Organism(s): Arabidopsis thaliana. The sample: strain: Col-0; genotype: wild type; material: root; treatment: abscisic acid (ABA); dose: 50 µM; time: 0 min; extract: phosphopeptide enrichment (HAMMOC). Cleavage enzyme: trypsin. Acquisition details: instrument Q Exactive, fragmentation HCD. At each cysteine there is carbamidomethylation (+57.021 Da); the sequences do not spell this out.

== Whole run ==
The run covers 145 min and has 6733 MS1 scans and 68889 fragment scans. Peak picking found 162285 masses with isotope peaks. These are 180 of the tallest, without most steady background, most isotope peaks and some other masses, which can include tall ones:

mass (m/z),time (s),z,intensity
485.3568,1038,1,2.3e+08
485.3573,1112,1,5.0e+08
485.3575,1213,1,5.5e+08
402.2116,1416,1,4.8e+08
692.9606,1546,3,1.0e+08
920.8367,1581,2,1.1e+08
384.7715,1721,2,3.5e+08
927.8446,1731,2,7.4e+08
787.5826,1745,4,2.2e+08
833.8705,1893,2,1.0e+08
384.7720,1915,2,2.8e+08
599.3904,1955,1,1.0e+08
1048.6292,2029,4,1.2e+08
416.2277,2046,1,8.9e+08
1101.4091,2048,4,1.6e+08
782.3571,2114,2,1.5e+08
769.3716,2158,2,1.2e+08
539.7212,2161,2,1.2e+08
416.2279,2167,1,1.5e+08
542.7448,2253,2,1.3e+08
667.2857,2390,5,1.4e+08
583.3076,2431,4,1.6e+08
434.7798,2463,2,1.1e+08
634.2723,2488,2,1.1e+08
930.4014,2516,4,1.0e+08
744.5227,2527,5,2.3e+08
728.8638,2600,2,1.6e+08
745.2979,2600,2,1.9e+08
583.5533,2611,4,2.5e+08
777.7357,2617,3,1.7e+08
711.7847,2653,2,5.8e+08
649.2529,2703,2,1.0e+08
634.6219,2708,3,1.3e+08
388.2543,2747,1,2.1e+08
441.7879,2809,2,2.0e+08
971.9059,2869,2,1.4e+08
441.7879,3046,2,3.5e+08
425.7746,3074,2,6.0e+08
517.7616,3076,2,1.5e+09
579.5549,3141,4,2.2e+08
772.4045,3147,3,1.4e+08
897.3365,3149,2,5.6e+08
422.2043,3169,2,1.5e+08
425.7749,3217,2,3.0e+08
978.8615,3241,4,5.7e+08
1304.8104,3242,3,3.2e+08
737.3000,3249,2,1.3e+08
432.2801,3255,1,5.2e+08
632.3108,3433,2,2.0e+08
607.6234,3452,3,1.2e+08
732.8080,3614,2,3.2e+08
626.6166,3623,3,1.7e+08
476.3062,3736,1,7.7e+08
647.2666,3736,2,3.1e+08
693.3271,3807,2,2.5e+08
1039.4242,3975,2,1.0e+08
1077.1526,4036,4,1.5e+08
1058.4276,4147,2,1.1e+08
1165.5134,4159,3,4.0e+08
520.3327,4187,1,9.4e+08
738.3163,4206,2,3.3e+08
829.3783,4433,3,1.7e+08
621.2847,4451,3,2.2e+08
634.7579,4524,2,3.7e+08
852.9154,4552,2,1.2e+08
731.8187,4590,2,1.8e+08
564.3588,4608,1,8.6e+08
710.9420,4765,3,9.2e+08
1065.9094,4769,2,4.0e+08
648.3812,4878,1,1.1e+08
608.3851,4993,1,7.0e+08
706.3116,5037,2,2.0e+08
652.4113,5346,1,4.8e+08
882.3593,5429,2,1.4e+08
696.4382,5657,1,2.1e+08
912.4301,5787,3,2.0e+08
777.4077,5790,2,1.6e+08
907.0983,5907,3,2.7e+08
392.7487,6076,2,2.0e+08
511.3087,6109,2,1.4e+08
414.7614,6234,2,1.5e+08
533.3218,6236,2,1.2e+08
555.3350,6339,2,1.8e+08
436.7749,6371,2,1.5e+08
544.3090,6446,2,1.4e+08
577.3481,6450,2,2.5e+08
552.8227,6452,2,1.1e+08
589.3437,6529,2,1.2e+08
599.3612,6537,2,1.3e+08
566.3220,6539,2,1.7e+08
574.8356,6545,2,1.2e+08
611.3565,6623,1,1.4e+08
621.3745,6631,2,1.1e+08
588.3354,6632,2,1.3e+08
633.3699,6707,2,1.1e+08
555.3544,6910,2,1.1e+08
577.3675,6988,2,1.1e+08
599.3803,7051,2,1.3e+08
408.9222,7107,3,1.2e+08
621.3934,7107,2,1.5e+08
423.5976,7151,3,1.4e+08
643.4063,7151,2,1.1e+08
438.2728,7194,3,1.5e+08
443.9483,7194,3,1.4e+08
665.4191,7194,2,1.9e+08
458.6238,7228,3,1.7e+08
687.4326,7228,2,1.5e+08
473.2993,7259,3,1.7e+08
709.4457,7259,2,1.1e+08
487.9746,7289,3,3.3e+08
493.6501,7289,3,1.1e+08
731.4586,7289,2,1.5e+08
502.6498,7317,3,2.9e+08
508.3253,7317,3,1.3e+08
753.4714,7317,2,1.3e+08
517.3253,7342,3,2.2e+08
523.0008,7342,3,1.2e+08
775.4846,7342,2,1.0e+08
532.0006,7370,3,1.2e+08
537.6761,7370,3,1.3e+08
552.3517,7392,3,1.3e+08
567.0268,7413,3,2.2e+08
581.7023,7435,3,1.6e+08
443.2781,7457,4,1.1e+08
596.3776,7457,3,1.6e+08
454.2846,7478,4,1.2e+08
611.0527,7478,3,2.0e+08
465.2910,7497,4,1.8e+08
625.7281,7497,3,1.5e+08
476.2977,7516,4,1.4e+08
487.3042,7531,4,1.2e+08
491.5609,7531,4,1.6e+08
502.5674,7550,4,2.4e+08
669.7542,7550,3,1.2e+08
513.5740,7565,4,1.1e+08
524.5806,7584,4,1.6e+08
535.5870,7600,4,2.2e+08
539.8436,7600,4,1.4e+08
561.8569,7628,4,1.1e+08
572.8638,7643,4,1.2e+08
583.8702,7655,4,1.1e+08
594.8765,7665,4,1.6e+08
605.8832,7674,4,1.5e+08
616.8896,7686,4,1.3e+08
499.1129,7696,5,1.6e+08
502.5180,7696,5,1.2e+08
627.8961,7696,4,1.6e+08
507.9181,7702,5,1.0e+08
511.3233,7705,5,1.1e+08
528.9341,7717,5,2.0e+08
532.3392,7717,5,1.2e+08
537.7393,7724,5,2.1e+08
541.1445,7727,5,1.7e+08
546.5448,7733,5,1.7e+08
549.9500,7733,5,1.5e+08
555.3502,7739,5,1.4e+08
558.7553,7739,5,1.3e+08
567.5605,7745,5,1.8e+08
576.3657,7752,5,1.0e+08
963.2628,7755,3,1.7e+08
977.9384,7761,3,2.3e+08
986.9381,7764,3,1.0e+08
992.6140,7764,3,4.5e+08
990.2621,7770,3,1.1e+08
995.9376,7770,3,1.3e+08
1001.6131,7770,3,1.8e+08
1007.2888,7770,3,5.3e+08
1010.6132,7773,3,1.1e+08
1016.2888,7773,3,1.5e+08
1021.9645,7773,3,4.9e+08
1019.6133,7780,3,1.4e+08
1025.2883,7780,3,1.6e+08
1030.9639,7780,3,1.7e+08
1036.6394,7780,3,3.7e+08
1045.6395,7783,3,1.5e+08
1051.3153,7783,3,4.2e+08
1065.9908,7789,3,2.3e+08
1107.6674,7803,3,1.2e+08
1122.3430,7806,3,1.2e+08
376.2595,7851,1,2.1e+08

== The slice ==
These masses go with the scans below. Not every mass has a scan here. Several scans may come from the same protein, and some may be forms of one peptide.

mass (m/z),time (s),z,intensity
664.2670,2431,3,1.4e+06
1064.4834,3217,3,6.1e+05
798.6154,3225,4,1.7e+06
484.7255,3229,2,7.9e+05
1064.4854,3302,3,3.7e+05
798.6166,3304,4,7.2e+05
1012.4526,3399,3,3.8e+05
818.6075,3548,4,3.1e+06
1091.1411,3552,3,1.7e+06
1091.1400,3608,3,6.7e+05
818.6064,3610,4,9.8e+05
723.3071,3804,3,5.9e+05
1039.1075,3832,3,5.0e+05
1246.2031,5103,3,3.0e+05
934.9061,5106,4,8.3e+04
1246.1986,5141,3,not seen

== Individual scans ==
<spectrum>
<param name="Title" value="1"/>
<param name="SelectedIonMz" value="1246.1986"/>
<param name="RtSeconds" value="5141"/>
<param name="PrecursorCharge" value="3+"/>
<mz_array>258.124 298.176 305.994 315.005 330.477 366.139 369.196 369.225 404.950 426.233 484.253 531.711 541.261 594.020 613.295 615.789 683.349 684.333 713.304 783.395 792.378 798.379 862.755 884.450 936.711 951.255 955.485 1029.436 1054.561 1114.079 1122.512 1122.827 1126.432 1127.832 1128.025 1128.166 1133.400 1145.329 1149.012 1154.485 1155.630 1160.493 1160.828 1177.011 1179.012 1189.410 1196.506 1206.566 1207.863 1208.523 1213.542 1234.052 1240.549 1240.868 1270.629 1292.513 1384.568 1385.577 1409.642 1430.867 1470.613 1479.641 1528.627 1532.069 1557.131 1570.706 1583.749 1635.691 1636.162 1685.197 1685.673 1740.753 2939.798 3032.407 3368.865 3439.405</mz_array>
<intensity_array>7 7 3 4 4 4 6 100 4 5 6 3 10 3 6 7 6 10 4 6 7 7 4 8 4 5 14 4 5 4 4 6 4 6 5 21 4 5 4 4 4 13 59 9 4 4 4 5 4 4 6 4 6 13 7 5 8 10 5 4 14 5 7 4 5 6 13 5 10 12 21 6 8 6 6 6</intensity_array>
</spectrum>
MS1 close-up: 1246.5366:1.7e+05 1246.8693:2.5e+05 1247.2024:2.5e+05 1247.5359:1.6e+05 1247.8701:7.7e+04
Leading candidate: WAPLSQN(+0.98)GNGNEDGKS(+79.97)ESNSPSEDTVATVAEDPPR, probability 0.50; or WAPLSQNGN(+0.98)GNEDGKS(+79.97)ESNSPSEDTVATVAEDPPR, probability 0.30; or WAPLSQNGNGN(+0.98)EDGKS(+79.97)ESNSPSEDTVATVAEDPPR, probability 0.05
From: Golgin family A protein (C24_LOCUS18854, A0A5S9XV91)
What each peak is (top candidate): 258.12 -> b2, 298.18 -> int(PLS), 369.23 -> y3, 426.23 -> int(PLSQ), 484.25 -> y4, 541.26 -> int(PLSQN(+0.98)), 613.30 -> y5, 683.35 -> b6, 684.33 -> y6, 783.40 -> y7, 792.38 -> y15++, 798.38 -> b7, 884.45 -> y8, 955.49 -> y9, 1054.56 -> y10, 1128.03 -> y22-H3PO4++, 1160.49 -> y33+++, 1177.01 -> y22++, 1213.54 -> prec-H3PO4+++, 1270.63 -> y12, 1384.57 -> b13, 1385.58 -> b13 iso1, 1583.75 -> y15, 1635.69 -> b32-H3PO4++

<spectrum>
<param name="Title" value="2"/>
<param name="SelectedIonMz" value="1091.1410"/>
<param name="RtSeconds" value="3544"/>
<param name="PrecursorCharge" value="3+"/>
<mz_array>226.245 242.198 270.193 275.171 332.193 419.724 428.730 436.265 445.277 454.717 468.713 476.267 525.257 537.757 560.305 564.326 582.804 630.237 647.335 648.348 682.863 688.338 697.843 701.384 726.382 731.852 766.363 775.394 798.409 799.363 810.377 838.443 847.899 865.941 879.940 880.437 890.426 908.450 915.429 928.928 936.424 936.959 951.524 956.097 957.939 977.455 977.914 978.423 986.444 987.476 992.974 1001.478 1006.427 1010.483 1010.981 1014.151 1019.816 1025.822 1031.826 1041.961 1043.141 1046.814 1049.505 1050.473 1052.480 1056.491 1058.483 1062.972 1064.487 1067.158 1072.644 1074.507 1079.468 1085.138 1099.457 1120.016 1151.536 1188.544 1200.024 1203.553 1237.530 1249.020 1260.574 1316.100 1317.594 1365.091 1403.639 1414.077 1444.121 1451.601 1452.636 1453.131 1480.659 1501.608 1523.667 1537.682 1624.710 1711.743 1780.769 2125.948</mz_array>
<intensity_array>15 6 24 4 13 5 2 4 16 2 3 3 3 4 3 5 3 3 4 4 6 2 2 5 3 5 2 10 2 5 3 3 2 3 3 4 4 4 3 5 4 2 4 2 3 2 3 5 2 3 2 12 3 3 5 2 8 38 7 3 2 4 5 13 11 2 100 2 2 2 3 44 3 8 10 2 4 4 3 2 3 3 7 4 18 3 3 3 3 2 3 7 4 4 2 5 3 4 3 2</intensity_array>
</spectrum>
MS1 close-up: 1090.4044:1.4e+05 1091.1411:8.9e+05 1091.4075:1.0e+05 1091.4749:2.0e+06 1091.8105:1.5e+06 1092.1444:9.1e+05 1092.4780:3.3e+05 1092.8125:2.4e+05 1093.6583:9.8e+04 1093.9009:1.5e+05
Leading candidate: RLPS(+79.97)QHHLSGS(+79.97)LSSSGYGGEPSDQSDIGGAK, probability 0.35; or RLPS(+79.97)QHHLSGSLS(+79.97)SSGYGGEPSDQSDIGGAK, probability 0.30; or RLPS(+79.97)QHHLS(+79.97)GSLSSSGYGGEPSDQSDIGGAK, probability 0.25
These differ only in where the modification sits.
From: hypothetical protein (AT9943_LOCUS21549, A0A7G2FKV2)
What each peak is (top candidate): 242.20 -> a2, 270.19 -> b2, 275.17 -> y3, 332.19 -> y4, 419.72 -> b7-H3PO4++, 436.27 -> b4-H3PO4, 445.28 -> y5, 468.71 -> b7++, 476.27 -> b8-H3PO4++, 525.26 -> b8++, 537.76 -> y11++, 560.31 -> y6, 564.33 -> b5-H3PO4, 630.24 -> int(PSDQSD), 647.34 -> y7, 688.34 -> b12-H3PO4++, 701.38 -> b6-H3PO4, 731.85 -> b13-H3PO4++, 775.39 -> y8, 799.36 -> b6, 838.44 -> b7-H3PO4, 890.43 -> y9, 928.93 -> b17-H3PO4++, 936.42 -> b7, 951.52 -> b8-H3PO4, 977.46 -> y10, 977.91 -> b17++, 978.42 -> b17++ iso1, 1006.43 -> b18++, 1049.51 -> b8, 1050.47 -> b20-H3PO4++, 1056.49 -> y11-H2O, 1058.48 -> prec-H3PO4+++, 1062.97 -> y23-H3PO4++, 1074.51 -> y11, 1085.14 -> prec-H2O+++, 1099.46 -> b20++, 1200.02 -> b23-H3PO4++, 1203.55 -> y12, 1249.02 -> b23++, 1260.57 -> y13, 1317.59 -> y14, 1365.09 -> b26-H3PO4++, 1414.08 -> b26++, 1452.64 -> y29-H3PO4++, 1453.13 -> y29-H3PO4++ iso1, 1480.66 -> y15, 1501.61 -> y29++, 1537.68 -> y16, 1624.71 -> y17, 1711.74 -> y18, 1780.77 -> y19-H2O

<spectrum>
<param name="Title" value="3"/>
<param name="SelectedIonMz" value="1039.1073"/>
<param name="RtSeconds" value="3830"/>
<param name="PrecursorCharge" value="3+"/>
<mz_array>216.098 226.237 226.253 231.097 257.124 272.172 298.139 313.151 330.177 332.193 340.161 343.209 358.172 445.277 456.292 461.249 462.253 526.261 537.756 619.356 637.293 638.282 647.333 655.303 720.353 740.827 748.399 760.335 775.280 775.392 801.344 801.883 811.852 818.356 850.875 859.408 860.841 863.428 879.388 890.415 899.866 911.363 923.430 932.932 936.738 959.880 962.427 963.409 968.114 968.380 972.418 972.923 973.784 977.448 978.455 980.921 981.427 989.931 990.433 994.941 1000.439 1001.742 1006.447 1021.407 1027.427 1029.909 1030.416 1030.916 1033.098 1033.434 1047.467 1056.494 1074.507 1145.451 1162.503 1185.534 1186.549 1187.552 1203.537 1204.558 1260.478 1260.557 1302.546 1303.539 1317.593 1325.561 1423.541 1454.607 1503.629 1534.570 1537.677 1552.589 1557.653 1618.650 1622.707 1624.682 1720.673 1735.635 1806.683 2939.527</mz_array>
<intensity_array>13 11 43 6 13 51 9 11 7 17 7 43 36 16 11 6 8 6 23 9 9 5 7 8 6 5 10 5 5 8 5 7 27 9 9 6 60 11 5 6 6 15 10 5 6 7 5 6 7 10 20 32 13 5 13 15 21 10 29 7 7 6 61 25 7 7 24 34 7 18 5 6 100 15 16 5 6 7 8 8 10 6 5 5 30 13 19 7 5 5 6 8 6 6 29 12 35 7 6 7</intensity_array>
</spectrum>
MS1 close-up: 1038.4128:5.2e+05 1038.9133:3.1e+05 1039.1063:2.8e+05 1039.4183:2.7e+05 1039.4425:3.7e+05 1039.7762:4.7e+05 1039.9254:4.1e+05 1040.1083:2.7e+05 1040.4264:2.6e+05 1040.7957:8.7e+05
Leading candidate: LPS(+79.97)QHHLS(+79.97)GSLSSSGYGGEPSDQSDIGGAK, probability 0.20; or LPS(+79.97)QHHLSGSLS(+79.97)SSGYGGEPSDQSDIGGAK, probability 0.10; or LPS(+79.97)QHHLSGS(+79.97)LSSSGYGGEPSDQSDIGGAK, probability 0.10; or LPS(+79.97)QHHLSGSLSS(+79.97)SGYGGEPSDQSDIGGAK, probability 0.05
These differ only in where the modification sits.
From: hypothetical protein (AT9943_LOCUS21549, A0A7G2FKV2), if the peptide is right
What each peak is (top candidate): 332.19 -> y4, 445.28 -> y5, 537.76 -> y11++, 647.33 -> y7, 740.83 -> y15++, 760.34 -> y16-H2O++, 775.39 -> y8, 850.88 -> b16-H3PO4++, 879.39 -> b17-H3PO4++, 890.42 -> y9, 899.87 -> b16++, 962.43 -> b8-H3PO4, 972.42 -> b19-H3PO4++, 972.92 -> b19-H3PO4++ iso1, 977.45 -> y10, 1006.45 -> prec-H3PO4+++, 1021.41 -> b19++, 1033.10 -> prec-H2O+++, 1033.43 -> prec-NH3+++, 1056.49 -> y11-H2O, 1074.51 -> y11, 1185.53 -> y12-H2O, 1203.54 -> y12, 1260.56 -> y13, 1317.59 -> y14, 1537.68 -> y16, 1618.65 -> b15-NH3, 1624.68 -> y17

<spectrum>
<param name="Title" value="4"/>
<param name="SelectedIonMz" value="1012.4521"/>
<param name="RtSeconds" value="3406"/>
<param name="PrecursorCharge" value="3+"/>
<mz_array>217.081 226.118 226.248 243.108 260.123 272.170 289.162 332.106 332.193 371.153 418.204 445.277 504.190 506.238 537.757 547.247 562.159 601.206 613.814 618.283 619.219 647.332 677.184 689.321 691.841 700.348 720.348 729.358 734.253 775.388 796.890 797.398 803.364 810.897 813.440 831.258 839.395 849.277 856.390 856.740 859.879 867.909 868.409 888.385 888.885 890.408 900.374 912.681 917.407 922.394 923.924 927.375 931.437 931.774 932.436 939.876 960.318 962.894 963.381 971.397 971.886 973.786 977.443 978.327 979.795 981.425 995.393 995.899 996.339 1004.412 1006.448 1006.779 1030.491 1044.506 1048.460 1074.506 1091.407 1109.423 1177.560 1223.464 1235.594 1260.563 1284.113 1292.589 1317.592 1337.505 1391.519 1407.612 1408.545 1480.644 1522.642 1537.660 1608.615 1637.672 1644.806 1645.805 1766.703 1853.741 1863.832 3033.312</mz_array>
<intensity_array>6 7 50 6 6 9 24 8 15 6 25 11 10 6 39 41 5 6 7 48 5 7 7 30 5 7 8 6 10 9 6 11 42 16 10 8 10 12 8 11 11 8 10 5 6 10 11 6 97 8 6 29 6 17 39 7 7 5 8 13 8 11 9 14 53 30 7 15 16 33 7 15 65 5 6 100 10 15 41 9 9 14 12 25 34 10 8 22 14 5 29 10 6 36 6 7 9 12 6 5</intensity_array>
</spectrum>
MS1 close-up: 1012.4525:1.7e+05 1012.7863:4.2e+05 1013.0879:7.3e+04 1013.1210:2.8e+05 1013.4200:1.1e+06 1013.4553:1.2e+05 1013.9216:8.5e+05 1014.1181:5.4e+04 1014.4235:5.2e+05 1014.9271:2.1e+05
Leading candidate: LPSQHHLSGSLS(+79.97)SSGYGGEPSDQSDIGGAK, probability 0.65; or LPSQHHLS(+79.97)GSLSSSGYGGEPSDQSDIGGAK, probability 0.10; or LPSQHHLSGS(+79.97)LSSSGYGGEPSDQSDIGGAK, probability 0.10; or LPSQHHLSGSLSS(+79.97)SGYGGEPSDQSDIGGAK, probability 0.05
These differ only in where the modification sits.
From: hypothetical protein (AT9943_LOCUS21549, A0A7G2FKV2)
What each peak is (top candidate): 332.19 -> y4, 371.15 -> int(GEPS), 445.28 -> y5, 537.76 -> y11++, 613.81 -> b12-H3PO4++, 647.33 -> y7, 700.35 -> b6, 729.36 -> b15-H3PO4++, 775.39 -> y8, 810.90 -> b16-H3PO4++, 813.44 -> b7, 839.40 -> b17-H3PO4++, 856.39 -> y18++, 859.88 -> b16++, 867.91 -> b18-H3PO4++, 868.41 -> b18-H3PO4++ iso1, 888.39 -> b17++, 888.89 -> b17++ iso1, 890.41 -> y9, 932.44 -> b19-H3PO4++, 939.88 -> y19++, 977.44 -> y10, 979.80 -> prec-H3PO4+++, 981.43 -> b19++, 1006.45 -> prec-H2O+++, 1006.78 -> prec-NH3+++, 1044.51 -> b10, 1074.51 -> y11, 1260.56 -> y13, 1317.59 -> y14, 1480.64 -> y15, 1537.66 -> y16, 1863.83 -> b19-H3PO4
Probable co-eluting peptide: TASEDDDDFLNNAAEENR/2 at m/z 1013.42, with 260.12 -> b3, 289.16 -> y2, 418.20 -> y3, 504.19 -> b5, 547.25 -> y4, 618.28 -> y5, 619.22 -> b6, 689.32 -> y6, 803.36 -> y7, 849.28 -> b8, 917.41 -> y8, 996.34 -> b9, 1030.49 -> y9, 1109.42 -> b10, 1177.56 -> y10, 1223.46 -> b11, 1292.59 -> y11, 1337.51 -> b12, 1407.61 -> y12, 1408.55 -> b13, 1522.64 -> y13, 1608.62 -> b15, 1637.67 -> y14, 1766.70 -> y15, 1853.74 -> y16

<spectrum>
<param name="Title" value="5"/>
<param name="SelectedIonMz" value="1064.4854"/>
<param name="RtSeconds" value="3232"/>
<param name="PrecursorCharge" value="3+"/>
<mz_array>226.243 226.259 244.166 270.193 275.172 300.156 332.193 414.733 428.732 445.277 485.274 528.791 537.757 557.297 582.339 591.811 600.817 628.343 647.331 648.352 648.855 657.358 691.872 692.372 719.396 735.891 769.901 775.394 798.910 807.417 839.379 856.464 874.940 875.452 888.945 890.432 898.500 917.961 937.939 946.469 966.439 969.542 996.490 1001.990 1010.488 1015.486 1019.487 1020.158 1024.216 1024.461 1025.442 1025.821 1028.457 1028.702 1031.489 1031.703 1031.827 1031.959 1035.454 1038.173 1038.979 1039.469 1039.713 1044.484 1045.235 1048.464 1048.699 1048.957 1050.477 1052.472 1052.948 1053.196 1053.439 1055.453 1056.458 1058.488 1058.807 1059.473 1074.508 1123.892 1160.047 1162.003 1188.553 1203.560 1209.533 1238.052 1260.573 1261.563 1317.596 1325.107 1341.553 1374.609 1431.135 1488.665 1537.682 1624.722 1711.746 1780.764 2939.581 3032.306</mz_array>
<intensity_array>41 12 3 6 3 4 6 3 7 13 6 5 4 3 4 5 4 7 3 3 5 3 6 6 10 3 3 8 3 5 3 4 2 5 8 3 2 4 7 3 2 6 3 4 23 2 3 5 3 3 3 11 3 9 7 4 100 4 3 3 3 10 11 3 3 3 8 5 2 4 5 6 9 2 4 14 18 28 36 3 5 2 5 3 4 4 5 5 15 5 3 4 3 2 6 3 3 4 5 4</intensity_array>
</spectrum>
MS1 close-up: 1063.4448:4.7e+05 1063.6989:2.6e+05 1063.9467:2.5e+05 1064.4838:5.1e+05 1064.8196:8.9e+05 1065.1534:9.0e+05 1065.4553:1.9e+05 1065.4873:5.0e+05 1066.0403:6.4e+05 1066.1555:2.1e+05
Leading candidate: RLPSQHHLSGS(+79.97)LSSSGYGGEPSDQSDIGGAK, probability 0.50; or RLPSQHHLSGSLS(+79.97)SSGYGGEPSDQSDIGGAK, probability 0.45
These differ only in where the modification sits.
From: hypothetical protein (AT9943_LOCUS21549, A0A7G2FKV2)
What each peak is (top candidate): 270.19 -> b2, 275.17 -> y3, 332.19 -> y4, 428.73 -> b7++, 445.28 -> y5, 485.27 -> b8++, 528.79 -> b9++, 537.76 -> y11++, 557.30 -> b10++, 582.34 -> b5, 591.81 -> b11-H3PO4++, 647.33 -> y7, 648.35 -> b12-H3PO4++, 691.87 -> b13-H3PO4++, 692.37 -> b13-H3PO4++ iso1, 719.40 -> b6, 775.39 -> y8, 807.42 -> b16-H3PO4++, 856.46 -> b7, 888.95 -> b17-H3PO4++, 890.43 -> y9, 937.94 -> b17++, 966.44 -> b18++, 969.54 -> b8, 1010.49 -> b20-H3PO4++, 1031.83 -> prec-H3PO4+++, 1050.48 -> b20-H2O++, 1058.49 -> prec-H2O+++, 1058.81 -> prec-NH3+++, 1059.47 -> b20++, 1074.51 -> y11, 1160.05 -> b23-H3PO4++, 1203.56 -> y12, 1260.57 -> y13, 1317.60 -> y14, 1325.11 -> b26-H3PO4++, 1537.68 -> y16, 1624.72 -> y17, 1711.75 -> y18, 1780.76 -> y19-H2O

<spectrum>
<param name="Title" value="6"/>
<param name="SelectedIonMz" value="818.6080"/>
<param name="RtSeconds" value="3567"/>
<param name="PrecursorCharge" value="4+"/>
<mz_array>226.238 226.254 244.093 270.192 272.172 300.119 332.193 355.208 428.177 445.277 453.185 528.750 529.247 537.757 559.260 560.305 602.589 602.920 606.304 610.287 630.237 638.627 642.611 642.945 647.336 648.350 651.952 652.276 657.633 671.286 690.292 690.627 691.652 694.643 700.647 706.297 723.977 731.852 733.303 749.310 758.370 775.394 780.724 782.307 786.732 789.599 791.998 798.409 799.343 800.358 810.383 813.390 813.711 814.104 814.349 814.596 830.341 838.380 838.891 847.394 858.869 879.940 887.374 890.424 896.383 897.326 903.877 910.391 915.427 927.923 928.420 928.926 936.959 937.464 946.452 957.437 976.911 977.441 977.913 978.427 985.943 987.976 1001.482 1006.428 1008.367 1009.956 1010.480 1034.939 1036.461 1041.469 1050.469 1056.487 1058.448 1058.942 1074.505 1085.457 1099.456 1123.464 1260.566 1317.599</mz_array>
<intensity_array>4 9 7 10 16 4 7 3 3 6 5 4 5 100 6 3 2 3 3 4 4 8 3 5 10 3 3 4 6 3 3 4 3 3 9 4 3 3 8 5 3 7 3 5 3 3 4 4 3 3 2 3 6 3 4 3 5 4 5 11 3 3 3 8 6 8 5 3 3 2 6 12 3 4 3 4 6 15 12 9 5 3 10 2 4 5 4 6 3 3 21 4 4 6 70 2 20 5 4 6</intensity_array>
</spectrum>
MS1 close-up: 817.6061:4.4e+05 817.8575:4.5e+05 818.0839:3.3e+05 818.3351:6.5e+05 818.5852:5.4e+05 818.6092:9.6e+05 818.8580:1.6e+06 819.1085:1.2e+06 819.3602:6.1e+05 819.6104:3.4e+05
Leading candidate: RLPSQHHLS(+79.97)GSLS(+79.97)SSGYGGEPSDQSDIGGAK, probability 0.20; or RLPSQHHLSGS(+79.97)LS(+79.97)SSGYGGEPSDQSDIGGAK, probability 0.20; or RLPS(+79.97)QHHLSGSLS(+79.97)SSGYGGEPSDQSDIGGAK, probability 0.15; or RLPSQHHLS(+79.97)GS(+79.97)LSSSGYGGEPSDQSDIGGAK, probability 0.10
These differ only in where the modification sits.
From: hypothetical protein (AT9943_LOCUS21549, A0A7G2FKV2), if the peptide is right
What each peak is (top candidate): 244.09 -> int(DQ), 270.19 -> b2, 300.12 -> int(PSD), 332.19 -> y4, 428.18 -> int(PSDQ), 445.28 -> y5, 528.75 -> y11-H2O++, 529.25 -> y11-NH3++, 537.76 -> y11++, 560.31 -> y6, 630.24 -> int(PSDQSD), 647.34 -> y7, 648.35 -> b12-H3PO4++, 652.28 -> b17+++, 671.29 -> b18+++, 690.29 -> b19+++, 690.63 -> b19+++ iso1, 731.85 -> b13-H3PO4++, 733.30 -> b20+++, 758.37 -> y8-NH3, 775.39 -> y8, 814.10 -> prec-H2O++++, 814.35 -> prec-NH3++++, 814.60 -> prec-NH3++++ iso1, 847.39 -> b16-H3PO4++, 858.87 -> b15-H2O++, 887.37 -> b16-H2O++, 890.42 -> y9, 896.38 -> b16++, 928.93 -> b17-H3PO4++, 957.44 -> b18-H3PO4++, 977.91 -> b17++, 985.94 -> b19-H3PO4++, 1006.43 -> b18++, 1034.94 -> b19++, 1050.47 -> b20-H3PO4++, 1056.49 -> y11-H2O, 1074.51 -> y11, 1099.46 -> b20++, 1260.57 -> y13, 1317.60 -> y14

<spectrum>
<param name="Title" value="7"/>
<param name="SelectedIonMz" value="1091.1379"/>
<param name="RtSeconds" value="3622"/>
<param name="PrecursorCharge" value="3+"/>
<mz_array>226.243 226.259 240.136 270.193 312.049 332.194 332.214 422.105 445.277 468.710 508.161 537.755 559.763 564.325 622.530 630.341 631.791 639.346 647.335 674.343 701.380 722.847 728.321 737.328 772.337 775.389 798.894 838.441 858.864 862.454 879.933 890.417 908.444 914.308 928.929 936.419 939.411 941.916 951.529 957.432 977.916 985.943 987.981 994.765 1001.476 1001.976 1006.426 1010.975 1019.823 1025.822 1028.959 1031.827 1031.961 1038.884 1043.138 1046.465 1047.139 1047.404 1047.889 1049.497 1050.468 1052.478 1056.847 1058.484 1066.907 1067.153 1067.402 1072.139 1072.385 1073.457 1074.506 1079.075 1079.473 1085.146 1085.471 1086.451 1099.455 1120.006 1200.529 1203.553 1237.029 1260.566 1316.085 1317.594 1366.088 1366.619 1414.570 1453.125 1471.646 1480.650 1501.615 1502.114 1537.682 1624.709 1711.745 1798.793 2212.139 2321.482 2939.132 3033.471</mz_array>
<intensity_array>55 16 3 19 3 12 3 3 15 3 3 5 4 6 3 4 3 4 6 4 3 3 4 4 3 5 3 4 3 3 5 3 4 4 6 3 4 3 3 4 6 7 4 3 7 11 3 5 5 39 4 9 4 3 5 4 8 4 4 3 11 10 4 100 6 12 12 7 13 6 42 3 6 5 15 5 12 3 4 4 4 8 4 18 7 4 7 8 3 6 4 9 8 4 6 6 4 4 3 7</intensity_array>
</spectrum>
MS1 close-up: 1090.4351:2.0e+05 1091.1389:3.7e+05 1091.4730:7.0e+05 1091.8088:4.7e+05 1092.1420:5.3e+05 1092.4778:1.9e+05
Leading candidate: RLPS(+79.97)QHHLS(+79.97)GSLSSSGYGGEPSDQSDIGGAK, probability 0.85; or RLPS(+79.97)QHHLSGS(+79.97)LSSSGYGGEPSDQSDIGGAK, probability 0.10
These differ only in where the modification sits.
From: hypothetical protein (AT9943_LOCUS21549, A0A7G2FKV2)
What each peak is (top candidate): 270.19 -> b2, 332.19 -> y4, 445.28 -> y5, 468.71 -> b7++, 537.76 -> y11++, 559.76 -> b9-H3PO4++, 564.33 -> b5-H3PO4, 631.79 -> b11-H3PO4++, 647.34 -> y7, 701.38 -> b6-H3PO4, 728.32 -> b12-H2O++, 737.33 -> b12++, 772.34 -> b13-NH3++, 775.39 -> y8, 838.44 -> b7-H3PO4, 858.86 -> b15-H2O++, 890.42 -> y9, 928.93 -> b17-H3PO4++, 936.42 -> b7, 951.53 -> b8-H3PO4, 957.43 -> b18-H3PO4++, 977.92 -> b17++, 985.94 -> b19-H3PO4++, 1006.43 -> b18++, 1049.50 -> b8, 1050.47 -> b20-H3PO4++, 1058.48 -> prec-H3PO4+++, 1074.51 -> y11, 1085.15 -> prec-H2O+++, 1085.47 -> prec-NH3+++, 1099.46 -> b20++, 1203.55 -> y12, 1237.03 -> y25++, 1260.57 -> y13, 1317.59 -> y14, 1480.65 -> y15, 1501.62 -> y29++, 1502.11 -> y29++ iso1, 1537.68 -> y16, 1624.71 -> y17, 1711.75 -> y18, 1798.79 -> y19

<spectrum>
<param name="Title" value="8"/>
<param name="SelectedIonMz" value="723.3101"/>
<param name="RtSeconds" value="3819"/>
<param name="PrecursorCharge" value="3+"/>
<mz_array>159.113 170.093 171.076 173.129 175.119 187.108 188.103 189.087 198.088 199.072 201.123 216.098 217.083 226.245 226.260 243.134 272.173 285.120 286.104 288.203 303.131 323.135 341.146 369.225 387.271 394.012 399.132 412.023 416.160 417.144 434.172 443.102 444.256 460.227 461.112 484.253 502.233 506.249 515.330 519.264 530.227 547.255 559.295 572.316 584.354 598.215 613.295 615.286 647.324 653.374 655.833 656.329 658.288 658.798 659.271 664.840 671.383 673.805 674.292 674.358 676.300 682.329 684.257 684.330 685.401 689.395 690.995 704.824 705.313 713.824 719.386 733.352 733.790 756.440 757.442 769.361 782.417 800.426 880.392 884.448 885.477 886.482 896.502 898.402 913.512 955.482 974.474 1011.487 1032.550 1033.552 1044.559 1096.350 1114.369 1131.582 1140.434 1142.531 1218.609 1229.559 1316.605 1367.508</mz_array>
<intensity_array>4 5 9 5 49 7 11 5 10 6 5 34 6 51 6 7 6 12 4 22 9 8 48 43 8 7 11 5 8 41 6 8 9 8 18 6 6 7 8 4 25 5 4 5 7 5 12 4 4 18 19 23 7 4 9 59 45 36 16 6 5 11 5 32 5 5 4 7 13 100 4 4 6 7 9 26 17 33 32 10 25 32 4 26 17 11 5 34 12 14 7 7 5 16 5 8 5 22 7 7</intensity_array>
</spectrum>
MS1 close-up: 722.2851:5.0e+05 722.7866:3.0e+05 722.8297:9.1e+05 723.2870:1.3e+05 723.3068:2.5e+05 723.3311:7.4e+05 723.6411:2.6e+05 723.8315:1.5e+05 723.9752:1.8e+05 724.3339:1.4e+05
Leading candidate: SESNS(+79.97)PSEDTVATVAEDPPR, probability 0.65; or SES(+79.97)NSPSEDTVATVAEDPPR, probability 0.10; or SESNSPS(+79.97)EDTVATVAEDPPR, probability 0.10
These differ only in where the modification sits.
From: Golgin family A protein (C24_LOCUS18854, A0A5S9XV91)
What each peak is (top candidate): 175.12 -> y1, 189.09 -> a2, 199.07 -> b2-H2O, 217.08 -> b2, 272.17 -> y2, 286.10 -> b3-H2O, 369.23 -> y3, 484.25 -> y4, 519.26 -> y10-NH3++, 613.30 -> y5, 684.33 -> y6, 884.45 -> y8, 955.48 -> y9, 1096.35 -> b10-H2O, 1114.37 -> b10, 1367.51 -> b13-H2O

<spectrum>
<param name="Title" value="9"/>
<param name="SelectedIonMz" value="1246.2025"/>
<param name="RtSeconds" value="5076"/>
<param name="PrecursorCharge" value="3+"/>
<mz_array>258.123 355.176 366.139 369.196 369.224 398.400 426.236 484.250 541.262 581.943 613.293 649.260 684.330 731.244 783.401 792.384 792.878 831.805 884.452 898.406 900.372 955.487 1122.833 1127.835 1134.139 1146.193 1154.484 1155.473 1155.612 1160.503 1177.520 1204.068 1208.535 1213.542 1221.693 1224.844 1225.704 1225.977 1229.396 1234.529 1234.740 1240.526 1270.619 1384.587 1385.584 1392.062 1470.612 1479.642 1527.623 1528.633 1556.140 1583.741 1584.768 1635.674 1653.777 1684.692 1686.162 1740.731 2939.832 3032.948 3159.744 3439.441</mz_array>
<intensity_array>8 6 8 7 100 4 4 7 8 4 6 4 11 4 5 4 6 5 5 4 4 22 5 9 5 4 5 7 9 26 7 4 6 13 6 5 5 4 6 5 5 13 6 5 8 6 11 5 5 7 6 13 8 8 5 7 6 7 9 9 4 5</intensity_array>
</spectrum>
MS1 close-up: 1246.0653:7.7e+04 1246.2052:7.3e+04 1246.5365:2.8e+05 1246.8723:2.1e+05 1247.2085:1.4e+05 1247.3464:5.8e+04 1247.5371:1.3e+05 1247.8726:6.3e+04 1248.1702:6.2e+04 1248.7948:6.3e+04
Leading candidate: WAPLSQNGN(+0.98)GNEDGKS(+79.97)ESNSPSEDTVATVAEDPPR, probability 0.60; or WAPLSQN(+0.98)GNGNEDGKS(+79.97)ESNSPSEDTVATVAEDPPR, probability 0.15; or WAPLSQNGNGN(+0.98)EDGKS(+79.97)ESNSPSEDTVATVAEDPPR, probability 0.10
From: Golgin family A protein (C24_LOCUS18854, A0A5S9XV91)
What each peak is (top candidate): 258.12 -> b2, 355.18 -> b3, 369.22 -> y3, 426.24 -> int(PLSQ), 484.25 -> y4, 613.29 -> y5, 684.33 -> y6, 783.40 -> y7, 792.38 -> y15++, 884.45 -> y8, 955.49 -> y9, 1155.61 -> y11, 1160.50 -> y33+++, 1213.54 -> prec-H3PO4+++, 1234.53 -> y23++, 1240.53 -> prec-NH3+++, 1270.62 -> y12, 1384.59 -> b13, 1385.58 -> b13 iso1, 1470.61 -> y28++, 1527.62 -> y29++, 1583.74 -> y15, 1635.67 -> b32-H3PO4++, 1653.78 -> y16-NH3, 1684.69 -> b32++

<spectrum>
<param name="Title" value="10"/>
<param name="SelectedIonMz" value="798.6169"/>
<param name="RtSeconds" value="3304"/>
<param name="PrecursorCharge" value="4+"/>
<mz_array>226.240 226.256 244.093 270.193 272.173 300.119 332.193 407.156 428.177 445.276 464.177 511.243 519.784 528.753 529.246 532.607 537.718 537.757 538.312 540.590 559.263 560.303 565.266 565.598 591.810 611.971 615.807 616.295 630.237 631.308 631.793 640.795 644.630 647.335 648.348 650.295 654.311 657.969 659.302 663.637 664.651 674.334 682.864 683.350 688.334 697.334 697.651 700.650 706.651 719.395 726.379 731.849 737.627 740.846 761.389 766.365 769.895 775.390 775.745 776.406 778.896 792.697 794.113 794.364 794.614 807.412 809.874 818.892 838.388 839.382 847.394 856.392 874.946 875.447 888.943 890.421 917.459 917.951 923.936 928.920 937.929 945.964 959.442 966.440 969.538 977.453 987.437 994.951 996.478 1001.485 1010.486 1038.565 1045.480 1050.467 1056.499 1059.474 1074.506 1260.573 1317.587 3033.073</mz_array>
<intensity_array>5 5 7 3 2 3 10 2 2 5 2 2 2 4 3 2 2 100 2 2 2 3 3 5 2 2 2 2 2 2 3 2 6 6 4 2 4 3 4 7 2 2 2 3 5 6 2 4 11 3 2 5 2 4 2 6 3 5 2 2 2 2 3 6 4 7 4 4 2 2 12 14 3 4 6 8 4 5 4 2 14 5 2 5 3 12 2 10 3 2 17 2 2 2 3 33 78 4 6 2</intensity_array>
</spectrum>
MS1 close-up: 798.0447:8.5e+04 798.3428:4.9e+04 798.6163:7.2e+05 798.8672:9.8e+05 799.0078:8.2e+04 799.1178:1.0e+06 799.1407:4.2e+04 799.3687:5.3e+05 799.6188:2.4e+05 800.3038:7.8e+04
Compared with scan 7, this peptide measures about 79.95 Da lighter. The peaks in common include that scan's y5, y7, y8, y9, y11, y11++, y13 and y14. Shifted by that mass, divided by the ion's charge: scan 7's b8 to 969.54, b12++ to 697.33, b17++ to 937.93, b18++ to 966.44, b20++ to 1059.47.
Leading candidate: RLPSQHHLS(+79.97)GSLSSSGYGGEPSDQSDIGGAK, probability 0.90; or RLPSQHHLSGS(+79.97)LSSSGYGGEPSDQSDIGGAK, probability 0.05
These differ only in where the modification sits.
From: hypothetical protein (AT9943_LOCUS21549, A0A7G2FKV2)
What each peak is (top candidate): 244.09 -> int(DQ), 270.19 -> b2, 300.12 -> int(PSD), 332.19 -> y4, 407.16 -> int(YGGE), 428.18 -> int(PSDQ), 445.28 -> y5, 519.78 -> b9-H3PO4++, 528.75 -> y11-H2O++, 529.25 -> y11-NH3++, 537.76 -> y11++, 560.30 -> y6, 591.81 -> b11-H3PO4++, 630.24 -> int(PSDQSD), 631.79 -> b11-H2O++, 640.80 -> b11++, 644.63 -> b18+++, 647.34 -> y7, 648.35 -> b12-H3PO4++, 650.30 -> y14-H2O++, 659.30 -> y14++, 663.64 -> b19+++, 688.33 -> b12-H2O++, 697.33 -> b12++, 706.65 -> b20+++, 719.40 -> b6, 731.85 -> b13-H2O++, 775.39 -> y8, 778.90 -> b15-H3PO4++, 794.11 -> prec-H2O++++, 794.36 -> prec-NH3++++, 794.61 -> prec-NH3++++ iso1, 807.41 -> b16-H3PO4++, 847.39 -> b16-H2O++, 856.39 -> b16++, 888.94 -> b17-H3PO4++, 890.42 -> y9, 917.46 -> b18-H3PO4++, 928.92 -> b17-H2O++, 937.93 -> b17++, 945.96 -> b19-H3PO4++, 959.44 -> y10-H2O, 966.44 -> b18++, 969.54 -> b8, 977.45 -> y10, 994.95 -> b19++, 1010.49 -> b20-H3PO4++, 1038.57 -> b9-H3PO4, 1050.47 -> b20-H2O++, 1056.50 -> y11-H2O, 1059.47 -> b20++, 1074.51 -> y11, 1260.57 -> y13, 1317.59 -> y14

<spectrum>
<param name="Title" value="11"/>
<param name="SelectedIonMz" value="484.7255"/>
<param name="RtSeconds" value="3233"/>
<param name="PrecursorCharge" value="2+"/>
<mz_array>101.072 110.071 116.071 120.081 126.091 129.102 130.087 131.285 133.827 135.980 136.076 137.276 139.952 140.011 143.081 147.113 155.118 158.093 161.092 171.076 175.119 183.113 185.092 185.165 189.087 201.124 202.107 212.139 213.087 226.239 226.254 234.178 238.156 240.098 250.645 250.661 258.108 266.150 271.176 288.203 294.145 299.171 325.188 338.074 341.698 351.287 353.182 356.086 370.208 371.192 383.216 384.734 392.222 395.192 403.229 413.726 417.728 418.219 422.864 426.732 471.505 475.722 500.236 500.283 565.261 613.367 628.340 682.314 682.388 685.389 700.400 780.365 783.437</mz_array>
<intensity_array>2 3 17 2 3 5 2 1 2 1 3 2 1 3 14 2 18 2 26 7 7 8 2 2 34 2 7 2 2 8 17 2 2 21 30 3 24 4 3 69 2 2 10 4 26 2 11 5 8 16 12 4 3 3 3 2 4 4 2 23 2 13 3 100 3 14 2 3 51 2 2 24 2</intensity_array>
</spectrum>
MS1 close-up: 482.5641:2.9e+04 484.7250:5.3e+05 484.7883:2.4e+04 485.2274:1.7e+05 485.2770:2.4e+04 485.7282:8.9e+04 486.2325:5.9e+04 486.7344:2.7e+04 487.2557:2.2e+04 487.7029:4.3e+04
Leading candidate: STS(+79.97)LPDLR, probability 0.99
From: hypothetical protein (AT9943_LOCUS21549, A0A7G2FKV2)
What each peak is: 158.09 -> y1-NH3, 161.09 -> a2, 171.08 -> b2-H2O, 175.12 -> y1, 185.09 -> int(PD-CO), 189.09 -> b2, 213.09 -> int(PD), 250.65 -> y4++, 258.11 -> b3-H3PO4, 271.18 -> y2-NH3, 288.20 -> y2, 338.07 -> b3-H2O, 341.70 -> y6-H3PO4++, 356.09 -> b3, 371.19 -> b4-H3PO4, 392.22 -> y7-H3PO4++, 403.23 -> y3, 475.72 -> prec-H2O++, 500.28 -> y4, 613.37 -> y5, 682.39 -> y6-H3PO4, 780.37 -> y6, 783.44 -> y7-H3PO4

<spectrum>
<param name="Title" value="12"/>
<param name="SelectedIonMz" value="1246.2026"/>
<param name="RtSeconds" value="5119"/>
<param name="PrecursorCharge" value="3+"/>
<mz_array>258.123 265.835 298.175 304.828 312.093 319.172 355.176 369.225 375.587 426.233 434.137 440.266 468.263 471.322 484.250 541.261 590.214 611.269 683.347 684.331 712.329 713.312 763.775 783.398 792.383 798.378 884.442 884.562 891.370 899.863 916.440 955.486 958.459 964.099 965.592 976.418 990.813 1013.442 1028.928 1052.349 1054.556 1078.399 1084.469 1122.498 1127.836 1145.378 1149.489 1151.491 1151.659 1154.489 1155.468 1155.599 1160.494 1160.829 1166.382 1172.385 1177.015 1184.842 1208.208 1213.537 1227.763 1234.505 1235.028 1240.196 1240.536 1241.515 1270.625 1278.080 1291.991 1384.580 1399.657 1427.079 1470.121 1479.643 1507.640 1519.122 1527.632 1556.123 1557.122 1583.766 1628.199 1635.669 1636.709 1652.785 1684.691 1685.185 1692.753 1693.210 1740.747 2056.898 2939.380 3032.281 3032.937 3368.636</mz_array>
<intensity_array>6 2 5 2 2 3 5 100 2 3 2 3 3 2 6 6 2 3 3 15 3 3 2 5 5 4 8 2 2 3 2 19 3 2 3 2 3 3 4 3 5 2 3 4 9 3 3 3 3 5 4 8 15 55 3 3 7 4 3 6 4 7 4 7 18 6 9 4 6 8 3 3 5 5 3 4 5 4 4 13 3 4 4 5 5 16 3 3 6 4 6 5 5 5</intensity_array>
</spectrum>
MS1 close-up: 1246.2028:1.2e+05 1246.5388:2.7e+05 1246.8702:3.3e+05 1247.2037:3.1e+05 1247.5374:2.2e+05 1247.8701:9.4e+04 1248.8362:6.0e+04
Leading candidate: WAPLSQN(+0.98)GNGNEDGKSES(+79.97)NSPSEDTVATVAEDPPR, probability 0.85
From: Golgin family A protein (C24_LOCUS18854, A0A5S9XV91)
What each peak is: 258.12 -> b2, 298.18 -> int(PLS), 355.18 -> b3, 369.23 -> y3, 426.23 -> int(PLSQ), 440.27 -> a4, 468.26 -> b4, 484.25 -> y4, 541.26 -> int(PLSQN(+0.98)), 683.35 -> b6, 684.33 -> y6, 783.40 -> y7, 792.38 -> y15++, 798.38 -> b7, 884.44 -> y8, 955.49 -> y9, 976.42 -> y18++, 1054.56 -> y10, 1084.47 -> y20++, 1122.50 -> b11-H2O, 1155.60 -> y11, 1160.49 -> y33+++, 1160.83 -> y33+++ iso1, 1177.02 -> y22++, 1213.54 -> prec-H3PO4+++, 1240.20 -> prec-H2O+++, 1240.54 -> prec-NH3+++, 1270.63 -> y12, 1384.58 -> b13, 1399.66 -> y13, 1427.08 -> b27++, 1470.12 -> y28++, 1519.12 -> y29-NH3++, 1527.63 -> y29++, 1583.77 -> y15, 1652.79 -> y16-H2O, 1684.69 -> b32++, 1685.19 -> b32++ iso1

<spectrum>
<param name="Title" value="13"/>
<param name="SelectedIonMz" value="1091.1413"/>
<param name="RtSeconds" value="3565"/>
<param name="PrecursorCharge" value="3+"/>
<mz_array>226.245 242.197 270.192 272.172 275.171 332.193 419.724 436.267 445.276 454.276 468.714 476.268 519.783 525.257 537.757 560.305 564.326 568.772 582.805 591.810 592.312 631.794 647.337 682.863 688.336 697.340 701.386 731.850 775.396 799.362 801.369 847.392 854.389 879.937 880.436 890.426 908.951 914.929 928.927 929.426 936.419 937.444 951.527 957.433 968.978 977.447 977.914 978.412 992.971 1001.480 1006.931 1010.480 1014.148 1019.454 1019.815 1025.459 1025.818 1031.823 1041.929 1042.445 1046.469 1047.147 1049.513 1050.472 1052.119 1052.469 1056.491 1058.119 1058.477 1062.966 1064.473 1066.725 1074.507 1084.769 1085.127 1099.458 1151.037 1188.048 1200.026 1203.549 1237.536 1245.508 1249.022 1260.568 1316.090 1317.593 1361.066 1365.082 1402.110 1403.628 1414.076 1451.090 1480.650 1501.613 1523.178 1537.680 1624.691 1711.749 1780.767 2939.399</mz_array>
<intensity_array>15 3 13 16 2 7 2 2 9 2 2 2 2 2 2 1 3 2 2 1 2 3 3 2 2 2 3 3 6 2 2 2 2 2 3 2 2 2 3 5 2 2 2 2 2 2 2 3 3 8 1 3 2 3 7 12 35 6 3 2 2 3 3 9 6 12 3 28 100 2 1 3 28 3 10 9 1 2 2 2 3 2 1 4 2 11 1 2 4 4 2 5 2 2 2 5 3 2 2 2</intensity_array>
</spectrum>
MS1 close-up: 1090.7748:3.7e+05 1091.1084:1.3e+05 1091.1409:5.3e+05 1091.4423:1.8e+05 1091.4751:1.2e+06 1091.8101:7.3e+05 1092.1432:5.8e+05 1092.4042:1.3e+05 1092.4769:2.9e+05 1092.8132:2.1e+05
Same precursor as scan 7. A modification may sit on another residue here, which would move the fragments between the two sites. Shared peaks include that scan's y11++, y12, y13, y14, y15, y16, y18 and y29++.
Leading candidate: RLPS(+79.97)QHHLSGS(+79.97)LSSSGYGGEPSDQSDIGGAK, probability 0.55; or RLPS(+79.97)QHHLSGSLS(+79.97)SSGYGGEPSDQSDIGGAK, probability 0.40
These differ only in where the modification sits.
From: hypothetical protein (AT9943_LOCUS21549, A0A7G2FKV2)
What each peak is (top candidate): 242.20 -> a2, 270.19 -> b2, 275.17 -> y3, 332.19 -> y4, 419.72 -> b7-H3PO4++, 436.27 -> b4-H3PO4, 445.28 -> y5, 468.71 -> b7++, 476.27 -> b8-H3PO4++, 519.78 -> b9-H3PO4++, 525.26 -> b8++, 537.76 -> y11++, 560.31 -> y6, 564.33 -> b5-H3PO4, 568.77 -> b9++, 631.79 -> b11-H3PO4++, 647.34 -> y7, 688.34 -> b12-H3PO4++, 701.39 -> b6-H3PO4, 731.85 -> b13-H3PO4++, 775.40 -> y8, 799.36 -> b6, 847.39 -> b16-H3PO4++, 890.43 -> y9, 928.93 -> b17-H3PO4++, 929.43 -> b17-H3PO4++ iso1, 936.42 -> b7, 951.53 -> b8-H3PO4, 957.43 -> b18-H3PO4++, 977.45 -> y10, 977.91 -> b17++, 978.41 -> b17++ iso1, 1019.45 -> y22-H3PO4++, 1049.51 -> b8, 1050.47 -> b20-H3PO4++, 1056.49 -> y11-H2O, 1058.48 -> prec-H3PO4+++, 1062.97 -> y23-H3PO4++, 1074.51 -> y11, 1099.46 -> b20++, 1188.05 -> y25-H3PO4++, 1200.03 -> b23-H3PO4++, 1203.55 -> y12, 1249.02 -> b23++, 1260.57 -> y13, 1317.59 -> y14, 1361.07 -> y27-NH3++, 1365.08 -> b26-H3PO4++, 1414.08 -> b26++, 1480.65 -> y15, 1501.61 -> y29++, 1537.68 -> y16, 1711.75 -> y18, 1780.77 -> y19-H2O

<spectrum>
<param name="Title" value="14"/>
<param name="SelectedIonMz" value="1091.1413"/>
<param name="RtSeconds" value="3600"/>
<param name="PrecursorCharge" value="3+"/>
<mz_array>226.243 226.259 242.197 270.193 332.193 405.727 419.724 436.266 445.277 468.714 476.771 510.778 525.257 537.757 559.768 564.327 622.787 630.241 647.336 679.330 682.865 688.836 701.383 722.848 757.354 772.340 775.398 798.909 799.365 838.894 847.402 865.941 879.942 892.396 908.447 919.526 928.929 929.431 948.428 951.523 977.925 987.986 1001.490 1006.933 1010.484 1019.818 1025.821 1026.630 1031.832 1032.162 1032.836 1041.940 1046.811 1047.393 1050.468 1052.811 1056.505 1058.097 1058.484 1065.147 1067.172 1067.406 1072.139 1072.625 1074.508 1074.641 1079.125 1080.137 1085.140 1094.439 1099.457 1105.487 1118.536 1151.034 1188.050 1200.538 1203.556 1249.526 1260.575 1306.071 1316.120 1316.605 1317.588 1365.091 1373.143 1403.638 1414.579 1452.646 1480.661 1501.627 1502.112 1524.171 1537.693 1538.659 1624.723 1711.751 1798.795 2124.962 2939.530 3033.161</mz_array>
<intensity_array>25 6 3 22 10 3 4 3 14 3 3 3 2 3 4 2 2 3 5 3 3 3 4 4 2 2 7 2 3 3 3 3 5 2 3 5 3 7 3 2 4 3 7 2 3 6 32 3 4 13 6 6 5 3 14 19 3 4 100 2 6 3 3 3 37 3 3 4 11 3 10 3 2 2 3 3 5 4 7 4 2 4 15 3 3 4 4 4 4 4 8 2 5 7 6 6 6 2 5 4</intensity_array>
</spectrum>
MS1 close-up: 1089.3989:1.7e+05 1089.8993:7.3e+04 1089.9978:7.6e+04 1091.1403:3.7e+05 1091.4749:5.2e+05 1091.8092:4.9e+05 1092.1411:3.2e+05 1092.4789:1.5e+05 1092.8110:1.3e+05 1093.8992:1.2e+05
The same precursor as scan 7 and at about the same time. The peaks in common include scan 7's y13, y14, y15, y16, y17, y18, y19 and y29++.
Leading candidate: RLPS(+79.97)QHHLS(+79.97)GSLSSSGYGGEPSDQSDIGGAK, probability 0.90; or RLPS(+79.97)QHHLSGS(+79.97)LSSSGYGGEPSDQSDIGGAK, probability 0.05
These differ only in where the modification sits.
From: hypothetical protein (AT9943_LOCUS21549, A0A7G2FKV2)
What each peak is (top candidate): 242.20 -> a2, 270.19 -> b2, 332.19 -> y4, 419.72 -> b7-H3PO4++, 436.27 -> b4-H3PO4, 445.28 -> y5, 468.71 -> b7++, 525.26 -> b8++, 537.76 -> y11++, 559.77 -> b9-H3PO4++, 564.33 -> b5-H3PO4, 630.24 -> int(PSDQSD), 647.34 -> y7, 701.38 -> b6-H3PO4, 772.34 -> b13-NH3++, 775.40 -> y8, 799.37 -> b6, 847.40 -> b16-H3PO4++, 928.93 -> b17-H3PO4++, 929.43 -> b17-H3PO4++ iso1, 951.52 -> b8-H3PO4, 977.93 -> b17++, 1050.47 -> b20-H3PO4++, 1056.51 -> y11-H2O, 1058.48 -> prec-H3PO4+++, 1074.51 -> y11, 1085.14 -> prec-H2O+++, 1099.46 -> b20++, 1118.54 -> b9-H3PO4, 1188.05 -> y25-H3PO4++, 1203.56 -> y12, 1260.58 -> y13, 1317.59 -> y14, 1365.09 -> b26-H3PO4++, 1452.65 -> y29-H3PO4++, 1480.66 -> y15, 1501.63 -> y29++, 1537.69 -> y16, 1624.72 -> y17, 1711.75 -> y18, 1798.80 -> y19, 2124.96 -> y23-H3PO4

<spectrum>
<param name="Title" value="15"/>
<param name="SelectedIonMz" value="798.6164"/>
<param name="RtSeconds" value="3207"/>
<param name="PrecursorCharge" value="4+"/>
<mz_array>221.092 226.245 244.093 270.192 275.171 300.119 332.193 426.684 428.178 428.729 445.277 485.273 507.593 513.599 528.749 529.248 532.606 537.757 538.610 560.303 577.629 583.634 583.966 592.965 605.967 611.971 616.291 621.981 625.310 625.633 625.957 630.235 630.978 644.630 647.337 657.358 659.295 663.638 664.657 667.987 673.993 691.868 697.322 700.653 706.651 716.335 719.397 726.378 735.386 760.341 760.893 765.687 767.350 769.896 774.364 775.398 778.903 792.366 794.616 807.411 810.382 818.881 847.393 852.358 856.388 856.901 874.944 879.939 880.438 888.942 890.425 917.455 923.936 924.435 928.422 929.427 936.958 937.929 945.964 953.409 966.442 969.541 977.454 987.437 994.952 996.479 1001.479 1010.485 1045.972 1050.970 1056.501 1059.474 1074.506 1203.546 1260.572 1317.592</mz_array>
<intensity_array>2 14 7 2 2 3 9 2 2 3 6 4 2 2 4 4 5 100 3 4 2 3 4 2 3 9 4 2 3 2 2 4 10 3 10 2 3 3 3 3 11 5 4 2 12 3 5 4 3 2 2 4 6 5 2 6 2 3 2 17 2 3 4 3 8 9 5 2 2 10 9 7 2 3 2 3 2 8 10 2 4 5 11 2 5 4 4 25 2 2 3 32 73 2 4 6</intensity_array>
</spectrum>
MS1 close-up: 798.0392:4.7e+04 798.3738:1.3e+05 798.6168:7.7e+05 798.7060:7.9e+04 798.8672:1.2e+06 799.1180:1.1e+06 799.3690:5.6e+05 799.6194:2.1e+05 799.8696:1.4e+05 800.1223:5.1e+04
The same precursor as scan 10, but 2 min earlier. A modification may sit on another residue here, which would move the fragments between the two sites. Shared peaks include scan 10's y8, y9, y10, y11, y11++, y13, y14 and y14++.
Leading candidate: RLPSQHHLSGSLS(+79.97)SSGYGGEPSDQSDIGGAK, probability 0.55; or RLPSQHHLSGS(+79.97)LSSSGYGGEPSDQSDIGGAK, probability 0.20; or RLPSQHHLS(+79.97)GSLSSSGYGGEPSDQSDIGGAK, probability 0.15; or RLPSQHHLSGSLSS(+79.97)SGYGGEPSDQSDIGGAK, probability 0.10
These differ only in where the modification sits.
From: hypothetical protein (AT9943_LOCUS21549, A0A7G2FKV2)
What each peak is (top candidate): 221.09 -> int(GY), 244.09 -> int(DQ), 270.19 -> b2, 275.17 -> y3, 300.12 -> int(PSD), 332.19 -> y4, 428.18 -> int(PSDQ), 428.73 -> b7++, 445.28 -> y5, 485.27 -> b8++, 528.75 -> y11-H2O++, 529.25 -> y11-NH3++, 537.76 -> y11++, 560.30 -> y6, 630.24 -> int(PSDQSD), 644.63 -> b18+++, 647.34 -> y7, 657.36 -> b12++, 659.30 -> y14++, 663.64 -> b19+++, 691.87 -> b13-H3PO4++, 706.65 -> b20+++, 719.40 -> b6, 735.39 -> b14-H3PO4++, 760.34 -> y16-H2O++, 775.40 -> y8, 778.90 -> b15-H3PO4++, 807.41 -> b16-H3PO4++, 818.88 -> b15-H2O++, 847.39 -> b16-H2O++, 888.94 -> b17-H3PO4++, 890.43 -> y9, 917.46 -> b18-H3PO4++, 929.43 -> b17-NH3++, 937.93 -> b17++, 945.96 -> b19-H3PO4++, 966.44 -> b18++, 969.54 -> b8, 977.45 -> y10, 994.95 -> b19++, 1010.49 -> b20-H3PO4++, 1050.97 -> b20-NH3++, 1056.50 -> y11-H2O, 1059.47 -> b20++, 1074.51 -> y11, 1203.55 -> y12, 1260.57 -> y13, 1317.59 -> y14

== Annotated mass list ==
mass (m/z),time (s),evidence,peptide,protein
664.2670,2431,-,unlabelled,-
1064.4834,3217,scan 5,RLPSQHHLSGS(+79.97)LSSSGYGGEPSDQSDIGGAK (site uncertain),hypothetical protein (A0A7G2FKV2)
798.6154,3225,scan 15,RLPSQHHLSGSLS(+79.97)SSGYGGEPSDQSDIGGAK (site uncertain),hypothetical protein (A0A7G2FKV2)
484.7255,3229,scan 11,STS(+79.97)LPDLR,hypothetical protein (A0A7G2FKV2)
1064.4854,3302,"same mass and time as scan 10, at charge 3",RLPSQHHLS(+79.97)GSLSSSGYGGEPSDQSDIGGAK (site uncertain),hypothetical protein (A0A7G2FKV2)
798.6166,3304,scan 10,RLPSQHHLS(+79.97)GSLSSSGYGGEPSDQSDIGGAK (site uncertain),hypothetical protein (A0A7G2FKV2)
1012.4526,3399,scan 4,LPSQHHLSGSLS(+79.97)SSGYGGEPSDQSDIGGAK (site uncertain),hypothetical protein (A0A7G2FKV2)
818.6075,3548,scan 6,RLPSQHHLS(+79.97)GSLS(+79.97)SSGYGGEPSDQSDIGGAK (only a guess),"hypothetical protein (A0A7G2FKV2), if the peptide is right"
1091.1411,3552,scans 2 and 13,RLPS(+79.97)QHHLSGS(+79.97)LSSSGYGGEPSDQSDIGGAK (site uncertain),hypothetical protein (A0A7G2FKV2)
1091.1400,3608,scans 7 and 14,RLPS(+79.97)QHHLS(+79.97)GSLSSSGYGGEPSDQSDIGGAK (site uncertain),hypothetical protein (A0A7G2FKV2)
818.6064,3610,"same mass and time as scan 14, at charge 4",RLPS(+79.97)QHHLS(+79.97)GSLSSSGYGGEPSDQSDIGGAK (site uncertain),hypothetical protein (A0A7G2FKV2)
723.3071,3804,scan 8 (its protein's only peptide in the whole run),SESNS(+79.97)PSEDTVATVAEDPPR (site uncertain),Golgin family A protein (A0A5S9XV91) (rests on one peptide)
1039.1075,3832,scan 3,LPS(+79.97)QHHLS(+79.97)GSLSSSGYGGEPSDQSDIGGAK (only a guess),"hypothetical protein (A0A7G2FKV2), if the peptide is right"
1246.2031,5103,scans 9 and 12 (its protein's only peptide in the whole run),WAPLSQN(+0.98)GNGNEDGKSES(+79.97)NSPSEDTVATVAEDPPR,Golgin family A protein (A0A5S9XV91) (rests on one peptide)
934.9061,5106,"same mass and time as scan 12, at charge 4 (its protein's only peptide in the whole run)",WAPLSQN(+0.98)GNGNEDGKSES(+79.97)NSPSEDTVATVAEDPPR,Golgin family A protein (A0A5S9XV91) (rests on one peptide)
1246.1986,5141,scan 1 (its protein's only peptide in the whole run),WAPLSQN(+0.98)GNGNEDGKS(+79.97)ESNSPSEDTVATVAEDPPR (uncertain),Golgin family A protein (A0A5S9XV91) (rests on one peptide)

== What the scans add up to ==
- Scans 1, 8, 9 and 12: 2 peptides of Golgin family A protein (C24_LOCUS18854, A0A5S9XV91). These scans cover residues 81-115 of its 243 residues.
- Scans 2, 4, 5, 7, 10, 11, 13, 14 and 15: 3 peptides of hypothetical protein (AT9943_LOCUS21549, A0A7G2FKV2). These scans cover residues 148-178 and 207-214 of its 521 residues. Scans 3 and 6 may belong here too.